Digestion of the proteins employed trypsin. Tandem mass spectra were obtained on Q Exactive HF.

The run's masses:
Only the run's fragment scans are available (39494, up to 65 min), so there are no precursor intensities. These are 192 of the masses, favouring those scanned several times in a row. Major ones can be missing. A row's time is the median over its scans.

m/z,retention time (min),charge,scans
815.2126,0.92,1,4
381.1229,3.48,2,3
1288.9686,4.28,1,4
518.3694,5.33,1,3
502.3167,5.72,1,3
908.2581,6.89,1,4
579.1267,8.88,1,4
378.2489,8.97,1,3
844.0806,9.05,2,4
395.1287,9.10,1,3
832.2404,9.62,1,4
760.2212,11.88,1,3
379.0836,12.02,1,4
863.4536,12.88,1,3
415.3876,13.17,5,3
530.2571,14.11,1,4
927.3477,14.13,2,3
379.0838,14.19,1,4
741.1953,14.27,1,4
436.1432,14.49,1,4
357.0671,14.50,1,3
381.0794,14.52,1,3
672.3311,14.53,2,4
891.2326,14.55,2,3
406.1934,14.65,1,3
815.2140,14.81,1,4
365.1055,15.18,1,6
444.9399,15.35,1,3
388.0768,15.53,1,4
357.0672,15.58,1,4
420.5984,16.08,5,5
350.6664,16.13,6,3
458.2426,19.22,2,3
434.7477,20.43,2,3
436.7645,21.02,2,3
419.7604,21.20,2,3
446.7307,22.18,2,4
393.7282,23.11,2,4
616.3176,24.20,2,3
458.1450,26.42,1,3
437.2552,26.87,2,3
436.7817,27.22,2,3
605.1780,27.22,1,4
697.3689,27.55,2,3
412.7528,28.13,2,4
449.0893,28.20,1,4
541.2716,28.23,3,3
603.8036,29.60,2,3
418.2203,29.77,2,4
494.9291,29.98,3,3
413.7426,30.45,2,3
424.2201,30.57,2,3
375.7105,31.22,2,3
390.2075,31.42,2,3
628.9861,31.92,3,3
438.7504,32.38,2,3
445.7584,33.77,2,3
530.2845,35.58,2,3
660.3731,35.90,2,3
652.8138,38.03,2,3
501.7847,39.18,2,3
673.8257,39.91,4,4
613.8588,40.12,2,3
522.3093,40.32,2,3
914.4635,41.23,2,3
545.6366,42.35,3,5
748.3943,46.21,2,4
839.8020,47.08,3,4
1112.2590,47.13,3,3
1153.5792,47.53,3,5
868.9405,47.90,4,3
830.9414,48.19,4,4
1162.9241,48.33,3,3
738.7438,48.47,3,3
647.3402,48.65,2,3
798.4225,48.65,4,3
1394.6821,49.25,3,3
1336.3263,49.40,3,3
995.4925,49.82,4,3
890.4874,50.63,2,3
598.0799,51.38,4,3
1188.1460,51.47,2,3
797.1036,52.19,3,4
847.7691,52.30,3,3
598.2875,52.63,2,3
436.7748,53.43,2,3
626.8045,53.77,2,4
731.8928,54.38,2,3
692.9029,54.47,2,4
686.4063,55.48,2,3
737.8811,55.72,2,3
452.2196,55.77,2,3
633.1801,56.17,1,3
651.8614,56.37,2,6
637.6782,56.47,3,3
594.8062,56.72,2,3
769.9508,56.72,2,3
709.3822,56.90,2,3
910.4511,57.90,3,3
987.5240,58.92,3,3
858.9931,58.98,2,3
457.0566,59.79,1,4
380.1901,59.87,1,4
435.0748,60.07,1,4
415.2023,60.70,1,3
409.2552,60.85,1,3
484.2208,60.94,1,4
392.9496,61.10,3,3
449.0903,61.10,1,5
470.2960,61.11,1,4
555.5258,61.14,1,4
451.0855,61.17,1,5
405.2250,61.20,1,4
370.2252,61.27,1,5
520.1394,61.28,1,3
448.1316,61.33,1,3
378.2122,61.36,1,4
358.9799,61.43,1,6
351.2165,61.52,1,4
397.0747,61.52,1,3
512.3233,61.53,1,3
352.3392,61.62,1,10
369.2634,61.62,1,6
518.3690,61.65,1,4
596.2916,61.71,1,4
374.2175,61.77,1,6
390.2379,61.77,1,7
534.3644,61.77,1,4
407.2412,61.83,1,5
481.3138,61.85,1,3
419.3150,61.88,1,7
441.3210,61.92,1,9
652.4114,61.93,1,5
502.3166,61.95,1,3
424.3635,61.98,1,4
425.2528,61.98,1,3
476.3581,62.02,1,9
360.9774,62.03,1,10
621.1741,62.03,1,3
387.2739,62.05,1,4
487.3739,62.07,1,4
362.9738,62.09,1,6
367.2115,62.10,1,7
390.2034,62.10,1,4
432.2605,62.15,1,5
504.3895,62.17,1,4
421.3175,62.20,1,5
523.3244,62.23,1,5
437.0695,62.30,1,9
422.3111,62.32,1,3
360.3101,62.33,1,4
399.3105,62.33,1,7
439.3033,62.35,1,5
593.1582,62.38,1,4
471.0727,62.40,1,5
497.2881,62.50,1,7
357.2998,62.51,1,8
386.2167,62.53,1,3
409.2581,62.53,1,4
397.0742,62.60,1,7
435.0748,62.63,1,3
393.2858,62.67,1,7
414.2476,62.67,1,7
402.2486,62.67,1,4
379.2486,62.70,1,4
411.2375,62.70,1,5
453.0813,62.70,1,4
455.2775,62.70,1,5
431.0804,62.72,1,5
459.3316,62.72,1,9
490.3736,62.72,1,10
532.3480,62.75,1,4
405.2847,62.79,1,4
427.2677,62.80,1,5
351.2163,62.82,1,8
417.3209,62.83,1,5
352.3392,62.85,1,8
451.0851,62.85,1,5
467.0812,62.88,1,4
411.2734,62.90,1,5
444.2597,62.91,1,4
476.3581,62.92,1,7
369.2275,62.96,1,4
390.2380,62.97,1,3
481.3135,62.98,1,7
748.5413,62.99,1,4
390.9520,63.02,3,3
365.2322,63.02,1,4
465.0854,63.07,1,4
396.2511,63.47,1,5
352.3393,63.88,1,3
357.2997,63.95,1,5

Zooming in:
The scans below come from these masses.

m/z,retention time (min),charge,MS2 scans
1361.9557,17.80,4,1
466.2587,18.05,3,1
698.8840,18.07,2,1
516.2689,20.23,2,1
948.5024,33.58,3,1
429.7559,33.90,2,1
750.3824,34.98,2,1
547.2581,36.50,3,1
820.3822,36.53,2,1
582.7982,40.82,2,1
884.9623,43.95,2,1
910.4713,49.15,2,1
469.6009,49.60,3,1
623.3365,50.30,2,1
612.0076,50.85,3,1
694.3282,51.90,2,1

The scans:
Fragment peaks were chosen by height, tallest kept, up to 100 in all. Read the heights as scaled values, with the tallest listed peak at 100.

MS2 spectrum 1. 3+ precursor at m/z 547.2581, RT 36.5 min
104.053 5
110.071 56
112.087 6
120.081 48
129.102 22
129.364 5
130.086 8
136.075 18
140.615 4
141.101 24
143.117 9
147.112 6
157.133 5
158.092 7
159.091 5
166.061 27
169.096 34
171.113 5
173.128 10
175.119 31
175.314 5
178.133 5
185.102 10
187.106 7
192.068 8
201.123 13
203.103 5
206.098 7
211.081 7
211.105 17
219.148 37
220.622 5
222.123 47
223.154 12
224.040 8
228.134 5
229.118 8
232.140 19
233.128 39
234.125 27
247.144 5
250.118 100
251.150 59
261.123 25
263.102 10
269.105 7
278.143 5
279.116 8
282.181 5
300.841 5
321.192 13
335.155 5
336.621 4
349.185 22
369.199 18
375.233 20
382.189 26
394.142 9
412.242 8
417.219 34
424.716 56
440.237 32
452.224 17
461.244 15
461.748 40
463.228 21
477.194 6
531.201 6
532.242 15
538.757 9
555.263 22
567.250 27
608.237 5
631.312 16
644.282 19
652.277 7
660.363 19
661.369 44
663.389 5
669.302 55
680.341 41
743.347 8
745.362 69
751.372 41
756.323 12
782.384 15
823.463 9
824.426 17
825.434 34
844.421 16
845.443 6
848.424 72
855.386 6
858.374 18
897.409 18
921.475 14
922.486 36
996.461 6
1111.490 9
Ranking:
- LHMFDVDINDAHGR (near certain)
Fragment assignments: imm. M at 104.053, imm. H at 110.071, imm. R-NH3 at 112.087, imm. F at 120.081, y1-NH3 at 158.092, y1 at 175.119, y3++ at 185.102, y4++ at 220.622, a2 at 223.154, y2 at 232.140, b2 at 251.150, y6++ at 335.155, y3 at 369.199, b3 at 382.189, int(MFD) at 394.142, y4 at 440.237, int(FDVD) at 477.194, int(HMFD) at 531.201, y5 at 555.263, b5 at 644.282, y6-NH3 at 652.277, y6 at 669.302, b6 at 743.347, y7 at 782.384, b7 at 858.374, y8 at 897.409
Probable co-eluting peptide: VFPAIDYNR/2 at m/z 547.79, with b2 at 247.144, y3 at 452.224, y4 at 567.250, y6 at 751.372, y7 at 848.424

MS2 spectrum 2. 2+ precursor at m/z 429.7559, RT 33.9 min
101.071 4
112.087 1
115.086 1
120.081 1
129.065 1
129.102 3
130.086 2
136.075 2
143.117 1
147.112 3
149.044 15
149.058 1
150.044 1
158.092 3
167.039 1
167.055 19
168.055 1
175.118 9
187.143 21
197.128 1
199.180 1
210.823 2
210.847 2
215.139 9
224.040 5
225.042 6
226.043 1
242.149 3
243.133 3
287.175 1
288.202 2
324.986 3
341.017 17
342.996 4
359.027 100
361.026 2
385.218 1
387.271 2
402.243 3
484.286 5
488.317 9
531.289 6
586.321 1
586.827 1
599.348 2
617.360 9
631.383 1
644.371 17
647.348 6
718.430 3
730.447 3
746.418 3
Ranking:
- TLLENLR (very likely)
Fragment assignments: imm. R-NH3 at 112.087, y1-NH3 at 158.092, y1 at 175.118, a2 at 187.143, b2-H2O at 197.128, b2 at 215.139, y2 at 288.202, y3-NH3 at 385.218, y3 at 402.243, y4 at 531.289, y5 at 644.371
Probable co-eluting peptide: GALETVLR/2 at m/z 429.76, with b2 at 129.065, b3 at 242.149, y3 at 387.271, y4 at 488.317, y5 at 617.360, y6 at 730.447

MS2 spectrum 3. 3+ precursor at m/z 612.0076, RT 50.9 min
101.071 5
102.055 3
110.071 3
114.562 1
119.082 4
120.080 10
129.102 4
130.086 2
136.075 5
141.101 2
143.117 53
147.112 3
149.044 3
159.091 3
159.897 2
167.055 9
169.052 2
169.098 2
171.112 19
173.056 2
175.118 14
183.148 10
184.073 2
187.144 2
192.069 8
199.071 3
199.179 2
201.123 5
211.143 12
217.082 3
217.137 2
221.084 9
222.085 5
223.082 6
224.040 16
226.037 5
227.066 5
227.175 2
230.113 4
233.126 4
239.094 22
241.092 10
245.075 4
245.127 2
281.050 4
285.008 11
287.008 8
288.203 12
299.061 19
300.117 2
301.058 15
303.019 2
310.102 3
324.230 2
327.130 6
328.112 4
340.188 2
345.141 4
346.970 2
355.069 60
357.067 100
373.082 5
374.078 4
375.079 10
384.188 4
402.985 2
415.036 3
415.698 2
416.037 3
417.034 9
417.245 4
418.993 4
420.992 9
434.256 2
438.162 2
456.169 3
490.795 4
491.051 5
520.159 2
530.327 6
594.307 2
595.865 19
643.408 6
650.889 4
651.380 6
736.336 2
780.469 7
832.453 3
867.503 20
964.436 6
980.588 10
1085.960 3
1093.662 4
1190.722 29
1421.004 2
Ranking:
- AVEDTQPLISHLIELR (near certain)
Fragment assignments: imm. Q at 101.071, imm. E at 102.055, imm. H at 110.071, a2 at 143.117, b2 at 171.112, y1 at 175.118, y2 at 288.203, int(PLI) at 324.230, int(DTQ-H2O) at 327.130, int(DTQ) at 345.141, y3 at 417.245, y7++ at 434.256, y8++ at 490.795, y4 at 530.327, y10++ at 595.865, y5 at 643.408, y11-H2O++ at 650.889, y11-NH3++ at 651.380, y6 at 780.469, y14++ at 832.453, y7 at 867.503, y8 at 980.588, y9 at 1093.662, y10 at 1190.722

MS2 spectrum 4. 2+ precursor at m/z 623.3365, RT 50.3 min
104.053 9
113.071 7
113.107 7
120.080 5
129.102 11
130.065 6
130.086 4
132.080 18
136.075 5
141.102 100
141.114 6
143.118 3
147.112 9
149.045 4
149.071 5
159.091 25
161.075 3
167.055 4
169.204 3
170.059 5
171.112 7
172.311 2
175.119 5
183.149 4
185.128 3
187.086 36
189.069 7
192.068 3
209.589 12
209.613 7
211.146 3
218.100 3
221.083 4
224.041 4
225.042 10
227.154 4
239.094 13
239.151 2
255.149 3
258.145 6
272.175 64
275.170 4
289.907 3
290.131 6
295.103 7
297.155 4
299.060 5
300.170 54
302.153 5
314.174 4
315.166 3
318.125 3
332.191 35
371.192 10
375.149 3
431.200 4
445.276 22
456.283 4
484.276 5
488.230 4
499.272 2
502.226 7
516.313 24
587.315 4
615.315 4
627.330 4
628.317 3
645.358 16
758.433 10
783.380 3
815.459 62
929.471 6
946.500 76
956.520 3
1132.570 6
Ranking:
- LWMGLEALGQK (near certain)
Fragment assignments: imm. M at 104.053, y1-H2O at 129.102, y1-NH3 at 130.086, int(GL-CO) at 143.118, y1 at 147.112, imm. W at 159.091, int(MG-CO) at 161.075, int(GL) at 171.112, int(AL) at 185.128, int(MG) at 189.069, y2-NH3 at 258.145, a2 at 272.175, y2 at 275.170, int(WM-CO) at 290.131, b2 at 300.170, int(MGL) at 302.153, y6-H2O++ at 314.174, y3-NH3 at 315.166, int(WM) at 318.125, y3 at 332.191, int(GLEA) at 371.192, int(WMG) at 375.149, y4 at 445.276, b4 at 488.230, y5 at 516.313, y6 at 645.358, y7 at 758.433, b7-H2O at 783.380, y8 at 815.459, y9-NH3 at 929.471, y9 at 946.500, y10 at 1132.570

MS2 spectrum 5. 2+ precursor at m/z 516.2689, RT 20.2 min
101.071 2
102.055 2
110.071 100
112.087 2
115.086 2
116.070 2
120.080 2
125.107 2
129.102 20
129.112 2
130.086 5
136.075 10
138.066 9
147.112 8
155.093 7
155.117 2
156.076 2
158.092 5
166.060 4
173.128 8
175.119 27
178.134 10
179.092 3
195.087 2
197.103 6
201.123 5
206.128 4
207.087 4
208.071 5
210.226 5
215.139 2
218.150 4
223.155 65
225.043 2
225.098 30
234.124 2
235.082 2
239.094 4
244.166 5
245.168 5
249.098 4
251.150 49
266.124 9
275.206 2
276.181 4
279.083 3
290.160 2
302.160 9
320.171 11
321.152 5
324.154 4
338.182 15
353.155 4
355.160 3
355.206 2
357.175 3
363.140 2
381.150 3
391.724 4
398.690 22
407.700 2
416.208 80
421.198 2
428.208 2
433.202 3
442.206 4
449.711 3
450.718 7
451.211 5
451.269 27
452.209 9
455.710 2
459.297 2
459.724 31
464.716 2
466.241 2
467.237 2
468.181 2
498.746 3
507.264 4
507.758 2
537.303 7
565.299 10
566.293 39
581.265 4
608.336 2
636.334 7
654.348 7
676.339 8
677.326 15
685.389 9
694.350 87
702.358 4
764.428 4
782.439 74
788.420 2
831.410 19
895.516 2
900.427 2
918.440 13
Ranking:
- LSHQDLYR (near certain)
Fragment assignments: imm. Q at 101.071, imm. H at 110.071, imm. R-NH3 at 112.087, imm. R at 129.112, imm. Y at 136.075, y1-NH3 at 158.092, a2 at 173.128, y1 at 175.119, int(SH-CO) at 197.103, b2 at 201.123, int(SH-H2O) at 207.087, int(SH) at 225.098, int(HQ) at 266.124, b3-H2O at 320.171, y2-NH3 at 321.152, b3 at 338.182, int(SHQ) at 353.155, int(QDL) at 357.175, int(HQD) at 381.150, y6++ at 416.208, y7-H2O++ at 450.718, y7-NH3++ at 451.211, y3 at 451.269, y7++ at 459.724, b4 at 466.241, int(SHQD) at 468.181, p-H2O++ at 507.264, y4 at 566.293, b5 at 581.265, b6-H2O at 676.339, b6-NH3 at 677.326, b6 at 694.350, y6 at 831.410, y7-H2O at 900.427, y7 at 918.440
Probable co-eluting peptide: HLPPEQIAK/2 at m/z 516.80, with y1 at 147.112, y2 at 218.150, b2 at 251.150, y6 at 685.389, b6 at 702.358, y7 at 782.439, y8 at 895.516

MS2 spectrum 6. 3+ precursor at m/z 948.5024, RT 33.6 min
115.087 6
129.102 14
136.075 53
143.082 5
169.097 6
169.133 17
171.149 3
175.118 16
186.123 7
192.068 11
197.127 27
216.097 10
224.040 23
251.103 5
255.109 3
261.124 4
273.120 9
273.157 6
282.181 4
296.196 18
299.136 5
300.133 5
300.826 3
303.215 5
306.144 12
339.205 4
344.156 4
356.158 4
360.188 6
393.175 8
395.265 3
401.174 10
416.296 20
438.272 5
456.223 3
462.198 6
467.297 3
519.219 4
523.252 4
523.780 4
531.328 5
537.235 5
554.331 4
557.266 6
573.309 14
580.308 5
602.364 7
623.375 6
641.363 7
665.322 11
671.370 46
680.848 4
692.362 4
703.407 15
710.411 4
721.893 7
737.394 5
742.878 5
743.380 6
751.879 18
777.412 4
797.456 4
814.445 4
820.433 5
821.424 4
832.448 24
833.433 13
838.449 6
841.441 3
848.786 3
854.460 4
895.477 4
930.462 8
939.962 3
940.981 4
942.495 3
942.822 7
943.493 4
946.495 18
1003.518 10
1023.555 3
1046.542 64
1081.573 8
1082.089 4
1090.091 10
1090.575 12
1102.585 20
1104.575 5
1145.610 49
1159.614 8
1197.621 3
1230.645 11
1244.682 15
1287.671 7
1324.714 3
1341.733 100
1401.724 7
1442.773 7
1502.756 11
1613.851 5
Ranking:
- AAYSSGKPAIGVGAGNTPVVVDETADIKR (near certain)
Fragment assignments: a2 at 115.087, imm. Y at 136.075, b2 at 143.082, int(PA) at 169.097, int(PV-CO) at 169.133, y1 at 175.118, int(GK) at 186.123, int(PV) at 197.127, int(NT) at 216.097, int(YS) at 251.103, int(GNT-H2O) at 255.109, int(GNT) at 273.120, int(PAI) at 282.181, int(PVV) at 296.196, y2 at 303.215, b3 at 306.144, int(AGNT) at 344.156, int(SSGK) at 360.188, b4 at 393.175, int(PVVV) at 395.265, y3 at 416.296, int(PAIGV) at 438.272, b5-H2O at 462.198, b6-H2O at 519.219, y9++ at 523.780, y4 at 531.328, b6 at 537.235, y10++ at 573.309, b13++ at 580.308, y5 at 602.364, b7 at 665.322, y12++ at 671.370, y6 at 703.407, y13++ at 721.893, b17-H2O++ at 742.878, b17-H2O++ isotope at 743.380, b17++ at 751.879, y7-H2O at 814.445, y7 at 832.448, y19-NH3++ at 940.981, p-H2O+++ at 942.495, p-NH3+++ at 942.822, b10 at 946.495, b11 at 1003.518, y9 at 1046.542, y22-NH3++ at 1081.573, y22++ at 1090.091, b12 at 1102.585, y10 at 1145.610, b13 at 1159.614, b14 at 1230.645, y11 at 1244.682, b15 at 1287.671, y12-NH3 at 1324.714, y12 at 1341.733, y13 at 1442.773, b17 at 1502.756, y15 at 1613.851

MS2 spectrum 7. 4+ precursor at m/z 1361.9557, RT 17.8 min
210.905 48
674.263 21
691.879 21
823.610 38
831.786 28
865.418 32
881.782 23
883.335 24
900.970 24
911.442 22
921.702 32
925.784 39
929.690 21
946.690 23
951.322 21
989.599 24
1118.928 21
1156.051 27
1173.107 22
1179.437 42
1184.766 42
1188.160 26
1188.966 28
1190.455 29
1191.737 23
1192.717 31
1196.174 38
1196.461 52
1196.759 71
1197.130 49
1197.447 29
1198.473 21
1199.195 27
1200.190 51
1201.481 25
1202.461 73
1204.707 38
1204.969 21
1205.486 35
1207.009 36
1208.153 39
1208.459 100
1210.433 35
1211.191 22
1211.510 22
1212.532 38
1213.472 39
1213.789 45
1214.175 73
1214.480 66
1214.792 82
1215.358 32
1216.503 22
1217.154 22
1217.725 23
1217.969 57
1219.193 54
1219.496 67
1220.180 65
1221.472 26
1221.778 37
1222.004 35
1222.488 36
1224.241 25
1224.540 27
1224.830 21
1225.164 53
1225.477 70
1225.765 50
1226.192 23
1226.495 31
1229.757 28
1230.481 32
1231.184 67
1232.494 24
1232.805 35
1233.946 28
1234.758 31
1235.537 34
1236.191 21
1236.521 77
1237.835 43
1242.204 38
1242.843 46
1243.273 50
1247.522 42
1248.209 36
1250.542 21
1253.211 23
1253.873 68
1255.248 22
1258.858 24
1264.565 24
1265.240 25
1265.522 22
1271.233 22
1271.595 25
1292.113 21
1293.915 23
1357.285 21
Ranking: no reliable match

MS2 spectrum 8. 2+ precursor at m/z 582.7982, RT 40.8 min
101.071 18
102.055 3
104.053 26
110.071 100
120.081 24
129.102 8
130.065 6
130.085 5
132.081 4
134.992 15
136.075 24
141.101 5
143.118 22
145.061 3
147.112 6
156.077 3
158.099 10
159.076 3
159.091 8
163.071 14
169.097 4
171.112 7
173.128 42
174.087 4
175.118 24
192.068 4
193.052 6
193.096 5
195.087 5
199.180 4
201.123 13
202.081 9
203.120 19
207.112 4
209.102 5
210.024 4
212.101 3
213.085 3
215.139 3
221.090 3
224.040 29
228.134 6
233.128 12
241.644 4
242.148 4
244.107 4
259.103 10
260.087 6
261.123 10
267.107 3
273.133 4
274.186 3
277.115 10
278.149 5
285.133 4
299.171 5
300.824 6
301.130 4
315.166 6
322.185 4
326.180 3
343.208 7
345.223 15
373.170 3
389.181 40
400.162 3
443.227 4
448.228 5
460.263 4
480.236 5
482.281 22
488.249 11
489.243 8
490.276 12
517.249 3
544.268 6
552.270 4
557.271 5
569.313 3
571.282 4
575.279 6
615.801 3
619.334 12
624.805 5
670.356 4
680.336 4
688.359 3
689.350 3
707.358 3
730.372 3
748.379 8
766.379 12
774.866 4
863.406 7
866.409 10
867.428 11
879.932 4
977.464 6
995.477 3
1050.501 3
Ranking:
- GLQWQTEFR (very likely)
Fragment assignments: imm. Q at 101.071, imm. E at 102.055, imm. F at 120.081, a2 at 143.118, imm. W at 159.091, b2 at 171.112, y1 at 175.118, b3 at 299.171, y2 at 322.185, y4 at 552.270, y5 at 680.336, y6 at 866.409
Probable co-eluting peptide: MVDFHGWM[Oxidation]MPLHYGSQIDEHHAVR/5 at m/z 582.67, with y2 at 274.186, y3 at 345.223, y4 at 482.281, y6 at 748.379, y7 at 863.406

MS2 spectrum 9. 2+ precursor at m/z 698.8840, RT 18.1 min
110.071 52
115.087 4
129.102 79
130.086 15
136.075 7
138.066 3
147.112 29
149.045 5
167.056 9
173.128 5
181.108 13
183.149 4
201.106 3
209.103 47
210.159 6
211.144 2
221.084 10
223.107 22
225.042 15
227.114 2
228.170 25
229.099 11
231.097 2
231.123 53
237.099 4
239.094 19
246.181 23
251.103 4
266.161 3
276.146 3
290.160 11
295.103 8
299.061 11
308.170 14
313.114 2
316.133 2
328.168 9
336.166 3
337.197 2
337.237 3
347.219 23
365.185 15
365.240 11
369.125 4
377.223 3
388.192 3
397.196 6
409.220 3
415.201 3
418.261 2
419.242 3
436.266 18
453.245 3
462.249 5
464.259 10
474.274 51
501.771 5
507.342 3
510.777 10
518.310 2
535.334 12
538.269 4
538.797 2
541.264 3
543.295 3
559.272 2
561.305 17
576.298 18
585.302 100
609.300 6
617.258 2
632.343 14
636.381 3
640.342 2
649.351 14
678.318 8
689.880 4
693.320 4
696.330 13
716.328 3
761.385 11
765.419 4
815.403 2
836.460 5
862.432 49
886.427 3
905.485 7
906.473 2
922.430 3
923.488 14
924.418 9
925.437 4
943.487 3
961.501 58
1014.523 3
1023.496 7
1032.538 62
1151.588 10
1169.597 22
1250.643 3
Ranking:
- VKHAVTEASPMVK (near certain)
Fragment assignments: imm. H at 110.071, y1-H2O at 129.102, y1-NH3 at 130.086, y1 at 147.112, int(HA-CO) at 181.108, int(PM-CO) at 201.106, int(HA) at 209.103, b2-H2O at 210.159, b2-NH3 at 211.144, b2 at 228.170, int(PM) at 229.099, int(TE) at 231.097, y2 at 246.181, int(KH) at 266.161, int(HAV) at 308.170, int(SPM) at 316.133, int(PMV) at 328.168, int(KHA) at 337.197, a3 at 337.237, b3-H2O at 347.219, y3 at 377.223, int(HAVT) at 409.220, int(SPMV) at 415.201, b4-NH3 at 419.242, b4 at 436.266, b9-H2O++ at 453.245, b9++ at 462.249, y4 at 474.274, b10-H2O++ at 501.771, a5 at 507.342, b10++ at 510.777, b5-NH3 at 518.310, b5 at 535.334, y5-H2O at 543.295, y5 at 561.305, b11++ at 576.298, y11++ at 585.302, y6 at 632.343, b6 at 636.381, y12-H2O++ at 640.342, y12++ at 649.351, p-H2O++ at 689.880, y7 at 761.385, b7 at 765.419, b8 at 836.460, y8 at 862.432, b9-H2O at 905.485, b9-NH3 at 906.473, b9 at 923.488, y9-H2O at 943.487, y9 at 961.501, y10-H2O at 1014.523, y10 at 1032.538, b11 at 1151.588, y11 at 1169.597, b12 at 1250.643

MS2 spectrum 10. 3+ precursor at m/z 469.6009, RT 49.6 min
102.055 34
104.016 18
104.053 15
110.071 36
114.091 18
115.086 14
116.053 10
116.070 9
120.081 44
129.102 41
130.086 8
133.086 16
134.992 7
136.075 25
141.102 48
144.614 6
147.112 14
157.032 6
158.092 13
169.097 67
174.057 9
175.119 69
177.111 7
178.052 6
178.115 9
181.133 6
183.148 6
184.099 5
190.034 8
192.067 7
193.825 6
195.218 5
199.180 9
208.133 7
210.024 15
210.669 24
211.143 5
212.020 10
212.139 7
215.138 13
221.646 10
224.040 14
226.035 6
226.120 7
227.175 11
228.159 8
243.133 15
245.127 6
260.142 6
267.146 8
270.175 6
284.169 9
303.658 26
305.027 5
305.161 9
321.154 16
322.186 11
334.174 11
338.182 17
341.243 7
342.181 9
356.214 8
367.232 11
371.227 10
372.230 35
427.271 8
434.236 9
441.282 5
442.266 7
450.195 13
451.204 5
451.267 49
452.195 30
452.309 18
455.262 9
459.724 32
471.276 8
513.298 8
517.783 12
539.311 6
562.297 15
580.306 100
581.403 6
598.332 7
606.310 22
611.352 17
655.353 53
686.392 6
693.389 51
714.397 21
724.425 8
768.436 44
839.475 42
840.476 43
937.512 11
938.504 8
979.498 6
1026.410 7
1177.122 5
Ranking:
- MKLPPFIELYR (near certain)
Fragment assignments: imm. E at 102.055, imm. M at 104.053, imm. F at 120.081, imm. Y at 136.075, y1-NH3 at 158.092, y1 at 175.119, b3-H2O++ at 178.115, b2 at 260.142, b5++ at 284.169, y2-NH3 at 321.154, y2 at 338.182, int(PPF) at 342.181, int(IEL) at 356.214, y3-NH3 at 434.236, y3 at 451.267, int(LPPF) at 455.262, y8++ at 517.783, y4-H2O at 562.297, y4 at 580.306, y5 at 693.389, b6 at 714.397, y7 at 937.512, b8-H2O at 938.504

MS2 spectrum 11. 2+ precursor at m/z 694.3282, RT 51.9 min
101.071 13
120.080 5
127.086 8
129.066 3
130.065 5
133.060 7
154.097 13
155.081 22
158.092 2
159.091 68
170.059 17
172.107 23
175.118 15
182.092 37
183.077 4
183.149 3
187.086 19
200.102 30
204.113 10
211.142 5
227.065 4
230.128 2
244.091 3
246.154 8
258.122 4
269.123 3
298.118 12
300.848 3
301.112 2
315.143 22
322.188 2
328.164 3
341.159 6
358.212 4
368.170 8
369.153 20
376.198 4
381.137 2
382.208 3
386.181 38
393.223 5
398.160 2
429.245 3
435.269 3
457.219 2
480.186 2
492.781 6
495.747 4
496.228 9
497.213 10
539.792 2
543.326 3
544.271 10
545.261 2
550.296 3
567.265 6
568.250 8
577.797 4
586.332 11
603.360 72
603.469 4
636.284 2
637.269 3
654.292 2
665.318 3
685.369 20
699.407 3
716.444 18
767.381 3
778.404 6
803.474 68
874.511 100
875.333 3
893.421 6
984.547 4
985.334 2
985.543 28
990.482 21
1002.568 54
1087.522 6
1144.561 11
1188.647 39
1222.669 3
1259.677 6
Ranking:
- DQGPPDLDDIFR (very likely)
Fragment assignments: imm. Q at 101.071, imm. F at 120.080, y1-NH3 at 158.092, y1 at 175.118, b2-NH3 at 227.065, b2 at 244.091, b3 at 301.112, y2 at 322.188, b4-NH3 at 381.137, b4 at 398.160, y3 at 435.269, y8++ at 495.747, y9++ at 544.271, y4 at 550.296, y5 at 665.318, y6 at 778.404, y8 at 990.482, y10 at 1144.561
Probable co-eluting peptide: QAWQASLPLFAR/2 at m/z 694.38, with b2 at 200.102, y2 at 246.154, b3 at 386.181, y3 at 393.223, y5 at 603.360, y6 at 716.444, y7 at 803.474, y8 at 874.511, y9 at 1002.568, y10 at 1188.647, y11 at 1259.677

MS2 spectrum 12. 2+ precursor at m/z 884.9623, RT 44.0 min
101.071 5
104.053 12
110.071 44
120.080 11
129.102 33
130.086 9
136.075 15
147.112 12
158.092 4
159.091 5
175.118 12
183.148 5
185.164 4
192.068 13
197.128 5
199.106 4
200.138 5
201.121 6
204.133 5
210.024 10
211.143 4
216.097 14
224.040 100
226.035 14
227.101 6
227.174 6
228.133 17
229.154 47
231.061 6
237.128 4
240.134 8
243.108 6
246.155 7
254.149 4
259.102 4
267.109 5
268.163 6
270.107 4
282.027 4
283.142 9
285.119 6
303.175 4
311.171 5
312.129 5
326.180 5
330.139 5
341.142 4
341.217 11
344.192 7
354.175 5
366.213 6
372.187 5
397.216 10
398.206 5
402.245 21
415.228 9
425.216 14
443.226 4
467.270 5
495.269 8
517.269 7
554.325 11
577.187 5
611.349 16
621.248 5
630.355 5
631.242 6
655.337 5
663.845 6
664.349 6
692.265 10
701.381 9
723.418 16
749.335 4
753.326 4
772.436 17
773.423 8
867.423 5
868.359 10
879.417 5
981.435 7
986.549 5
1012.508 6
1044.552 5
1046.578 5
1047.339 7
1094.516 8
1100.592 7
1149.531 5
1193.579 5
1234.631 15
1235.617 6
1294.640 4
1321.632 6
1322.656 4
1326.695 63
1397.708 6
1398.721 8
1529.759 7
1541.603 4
Ranking:
- GGGSLAPENTLAAIDVGAR (near certain)
Fragment assignments: y1-NH3 at 158.092, y1 at 175.118, int(VGA) at 228.133, y2 at 246.155, b4 at 259.102, y3 at 303.175, int(PEN) at 341.142, a5 at 344.192, b5-H2O at 354.175, b5 at 372.187, y4 at 402.245, a6 at 415.228, b6-H2O at 425.216, b6 at 443.226, y5 at 517.269, y6 at 630.355, y13-NH3++ at 655.337, y13++ at 663.845, y13++ isotope at 664.349, y7 at 701.381, y8 at 772.436, y10 at 986.549, y11 at 1100.592, b14-H2O at 1234.631, b14-NH3 at 1235.617, y13 at 1326.695, y14 at 1397.708, y14 isotope at 1398.721

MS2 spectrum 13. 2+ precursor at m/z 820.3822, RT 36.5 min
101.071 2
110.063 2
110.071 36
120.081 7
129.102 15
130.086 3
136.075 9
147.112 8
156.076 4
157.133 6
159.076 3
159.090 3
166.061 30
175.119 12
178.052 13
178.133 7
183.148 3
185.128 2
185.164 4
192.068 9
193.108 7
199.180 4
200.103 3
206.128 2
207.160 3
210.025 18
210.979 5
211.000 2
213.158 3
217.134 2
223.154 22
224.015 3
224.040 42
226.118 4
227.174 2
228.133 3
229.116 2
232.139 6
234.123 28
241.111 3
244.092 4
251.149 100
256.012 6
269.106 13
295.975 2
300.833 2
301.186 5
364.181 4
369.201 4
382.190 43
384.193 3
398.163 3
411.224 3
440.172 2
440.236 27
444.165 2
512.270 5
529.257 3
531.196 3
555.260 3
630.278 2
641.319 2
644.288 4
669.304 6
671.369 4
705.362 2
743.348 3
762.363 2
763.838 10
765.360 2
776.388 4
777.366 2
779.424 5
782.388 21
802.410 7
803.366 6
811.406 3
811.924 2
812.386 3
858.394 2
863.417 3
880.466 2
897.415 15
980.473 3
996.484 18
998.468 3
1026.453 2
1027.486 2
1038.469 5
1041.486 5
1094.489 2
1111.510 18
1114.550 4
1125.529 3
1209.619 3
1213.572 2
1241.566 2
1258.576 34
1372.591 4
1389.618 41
Same neutral mass as scan 1, at another charge and at about the same time. Shared peaks include that scan's y1, y2, y3, y4, y5, y6, y7 and y8.
Ranking:
- LHMFDVDINDAHGR (near certain)
Fragment assignments: imm. H at 110.071, imm. F at 120.081, y1 at 175.119, a2 at 223.154, int(IN) at 228.133, int(DI) at 229.116, y2 at 232.139, int(HM-CO) at 241.111, b2 at 251.149, int(HM) at 269.106, b3-H2O at 364.181, y3 at 369.201, b3 at 382.190, y4 at 440.236, b4 at 529.257, int(HMFD) at 531.196, y5 at 555.260, b5 at 644.288, y6 at 669.304, b6 at 743.348, y13++ at 763.838, y7-NH3 at 765.360, y7 at 782.388, y8 at 897.415, y9 at 996.484, y10-NH3 at 1094.489, y10 at 1111.510, y11 at 1258.576, y12-NH3 at 1372.591, y12 at 1389.618

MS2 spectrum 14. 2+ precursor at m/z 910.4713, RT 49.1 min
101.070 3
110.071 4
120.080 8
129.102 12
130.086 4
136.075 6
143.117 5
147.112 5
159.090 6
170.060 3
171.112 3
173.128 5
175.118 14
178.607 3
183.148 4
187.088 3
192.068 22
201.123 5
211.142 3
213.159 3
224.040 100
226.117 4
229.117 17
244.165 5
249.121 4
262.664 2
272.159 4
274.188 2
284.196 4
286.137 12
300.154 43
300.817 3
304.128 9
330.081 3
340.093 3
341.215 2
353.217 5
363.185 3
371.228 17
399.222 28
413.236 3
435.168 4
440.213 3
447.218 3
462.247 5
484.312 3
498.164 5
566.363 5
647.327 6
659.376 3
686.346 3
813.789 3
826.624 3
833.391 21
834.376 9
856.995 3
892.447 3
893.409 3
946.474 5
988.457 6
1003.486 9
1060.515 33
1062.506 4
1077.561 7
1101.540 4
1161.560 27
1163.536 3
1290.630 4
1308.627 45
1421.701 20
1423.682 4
Ranking:
- LDAVIFTGGIGENAGMVR (near certain)
Fragment assignments: imm. F at 120.080, int(AV-CO) at 143.117, int(AV) at 171.112, y1 at 175.118, a2 at 201.123, int(VI) at 213.159, b2 at 229.117, int(FT) at 249.121, a3 at 272.159, y2 at 274.188, int(AVI) at 284.196, int(DAV) at 286.137, b3 at 300.154, a4 at 371.228, b4 at 399.222, y4 at 462.247, y6 at 647.327, b6 at 659.376, y8 at 833.391, y9 at 946.474, y10 at 1003.486, y11 at 1060.515, y12 at 1161.560, y13-H2O at 1290.630, y13 at 1308.627, y14 at 1421.701

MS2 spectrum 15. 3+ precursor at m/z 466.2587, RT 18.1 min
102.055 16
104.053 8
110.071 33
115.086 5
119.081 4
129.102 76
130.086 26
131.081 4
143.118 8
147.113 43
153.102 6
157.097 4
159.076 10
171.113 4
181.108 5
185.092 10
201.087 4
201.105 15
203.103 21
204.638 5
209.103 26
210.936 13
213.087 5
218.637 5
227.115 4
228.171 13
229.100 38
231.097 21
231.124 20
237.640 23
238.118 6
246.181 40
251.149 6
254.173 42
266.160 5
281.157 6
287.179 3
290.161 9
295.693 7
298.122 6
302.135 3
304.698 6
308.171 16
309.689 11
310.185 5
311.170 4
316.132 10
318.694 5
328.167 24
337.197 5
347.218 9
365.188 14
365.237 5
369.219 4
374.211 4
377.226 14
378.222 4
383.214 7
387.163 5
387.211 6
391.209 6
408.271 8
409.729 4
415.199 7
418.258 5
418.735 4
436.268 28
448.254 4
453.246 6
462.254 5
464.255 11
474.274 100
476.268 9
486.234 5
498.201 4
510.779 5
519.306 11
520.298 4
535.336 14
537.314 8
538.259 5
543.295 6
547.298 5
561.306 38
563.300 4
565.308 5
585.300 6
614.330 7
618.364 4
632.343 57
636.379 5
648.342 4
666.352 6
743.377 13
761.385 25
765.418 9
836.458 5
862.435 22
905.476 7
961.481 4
Same neutral mass as scan 9, at another charge and at about the same time. Recurring here: scan 9's y2, y3, y4, y5, y6, y7, y8 and y11++.
Ranking:
- VKHAVTEASPMVK (near certain)
Fragment assignments: imm. E at 102.055, imm. M at 104.053, imm. H at 110.071, y1-H2O at 129.102, y1-NH3 at 130.086, int(AS-CO) at 131.081, int(AV-CO) at 143.118, y1 at 147.113, int(SP-CO) at 157.097, int(AS) at 159.076, int(AV) at 171.113, int(HA-CO) at 181.108, int(SP) at 185.092, int(EA) at 201.087, int(PM-CO) at 201.105, int(TE-CO) at 203.103, int(HA) at 209.103, int(TE-H2O) at 213.087, b4++ at 218.637, b2 at 228.171, int(PM) at 229.100, int(TE) at 231.097, y4++ at 237.640, y2 at 246.181, int(KH) at 266.160, y5++ at 281.157, int(SPM-H2O) at 298.122, int(TEA) at 302.135, int(HAV) at 308.171, b6-H2O++ at 309.689, b6-NH3++ at 310.185, int(SPM) at 316.132, b6++ at 318.694, int(PMV) at 328.167, int(KHA) at 337.197, b3-H2O at 347.218, b7-H2O++ at 374.211, y3 at 377.226, b7++ at 383.214, a4 at 408.271, b8-H2O++ at 409.729, int(SPMV) at 415.199, b4-H2O at 418.258, b8++ at 418.735, b4 at 436.268, b9-H2O++ at 453.246, b9++ at 462.254, y4 at 474.274, b10++ at 510.779, b5 at 535.336, y5-H2O at 543.295, y5 at 561.306, y11++ at 585.300, y6-H2O at 614.330, b6-H2O at 618.364, y6 at 632.343, b6 at 636.379, y7-H2O at 743.377, y7 at 761.385, b7 at 765.418, b8 at 836.458, y8 at 862.435, b9-H2O at 905.476

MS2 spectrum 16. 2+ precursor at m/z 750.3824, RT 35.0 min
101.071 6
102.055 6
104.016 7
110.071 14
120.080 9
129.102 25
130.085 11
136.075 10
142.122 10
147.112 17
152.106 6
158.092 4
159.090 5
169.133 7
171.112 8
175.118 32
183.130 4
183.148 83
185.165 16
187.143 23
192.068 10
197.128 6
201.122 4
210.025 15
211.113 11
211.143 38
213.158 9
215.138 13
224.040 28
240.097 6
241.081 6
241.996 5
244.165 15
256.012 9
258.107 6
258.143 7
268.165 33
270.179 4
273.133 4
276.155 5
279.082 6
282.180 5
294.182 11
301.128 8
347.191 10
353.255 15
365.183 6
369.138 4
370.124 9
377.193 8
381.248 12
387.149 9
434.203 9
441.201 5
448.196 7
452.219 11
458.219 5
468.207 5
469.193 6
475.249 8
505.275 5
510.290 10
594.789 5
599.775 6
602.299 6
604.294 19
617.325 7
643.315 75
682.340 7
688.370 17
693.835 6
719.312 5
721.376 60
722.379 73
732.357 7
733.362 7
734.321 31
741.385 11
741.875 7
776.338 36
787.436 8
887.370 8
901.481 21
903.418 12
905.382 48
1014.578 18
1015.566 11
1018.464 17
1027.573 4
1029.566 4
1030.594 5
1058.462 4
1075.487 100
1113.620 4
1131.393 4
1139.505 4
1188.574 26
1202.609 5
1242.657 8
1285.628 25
Ranking:
- LTPLGLEGDEQAEK (near certain)
Fragment assignments: imm. Q at 101.071, imm. E at 102.055, y1-H2O at 129.102, y1-NH3 at 130.085, y1 at 147.112, a2 at 187.143, b2-H2O at 197.128, b2 at 215.138, y2-H2O at 258.143, int(PLG) at 268.165, y2 at 276.155, b3-H2O at 294.182, y3 at 347.191, int(PLGL) at 381.248, y4-NH3 at 458.219, y4 at 475.249, int(PLGLE) at 510.290, y11++ at 594.789, y5 at 604.294, y12++ at 643.315, y13++ at 693.835, y6 at 719.312, y7 at 776.338, y8-H2O at 887.370, y8 at 905.382, y9 at 1018.464, y10-NH3 at 1058.462, y10 at 1075.487, y11 at 1188.574, y12 at 1285.628

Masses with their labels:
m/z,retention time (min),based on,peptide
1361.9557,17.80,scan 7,no label
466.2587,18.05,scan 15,VKHAVTEASPMVK
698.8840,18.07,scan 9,VKHAVTEASPMVK
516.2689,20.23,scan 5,LSHQDLYR
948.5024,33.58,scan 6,AAYSSGKPAIGVGAGNTPVVVDETADIKR
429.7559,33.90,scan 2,TLLENLR
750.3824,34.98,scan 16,LTPLGLEGDEQAEK
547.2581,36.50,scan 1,LHMFDVDINDAHGR
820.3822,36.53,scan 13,LHMFDVDINDAHGR
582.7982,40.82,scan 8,GLQWQTEFR
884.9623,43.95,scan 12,GGGSLAPENTLAAIDVGAR
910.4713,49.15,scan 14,LDAVIFTGGIGENAGMVR
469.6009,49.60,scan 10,MKLPPFIELYR
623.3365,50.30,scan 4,LWMGLEALGQK
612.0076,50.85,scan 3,AVEDTQPLISHLIELR
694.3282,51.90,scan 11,DQGPPDLDDIFR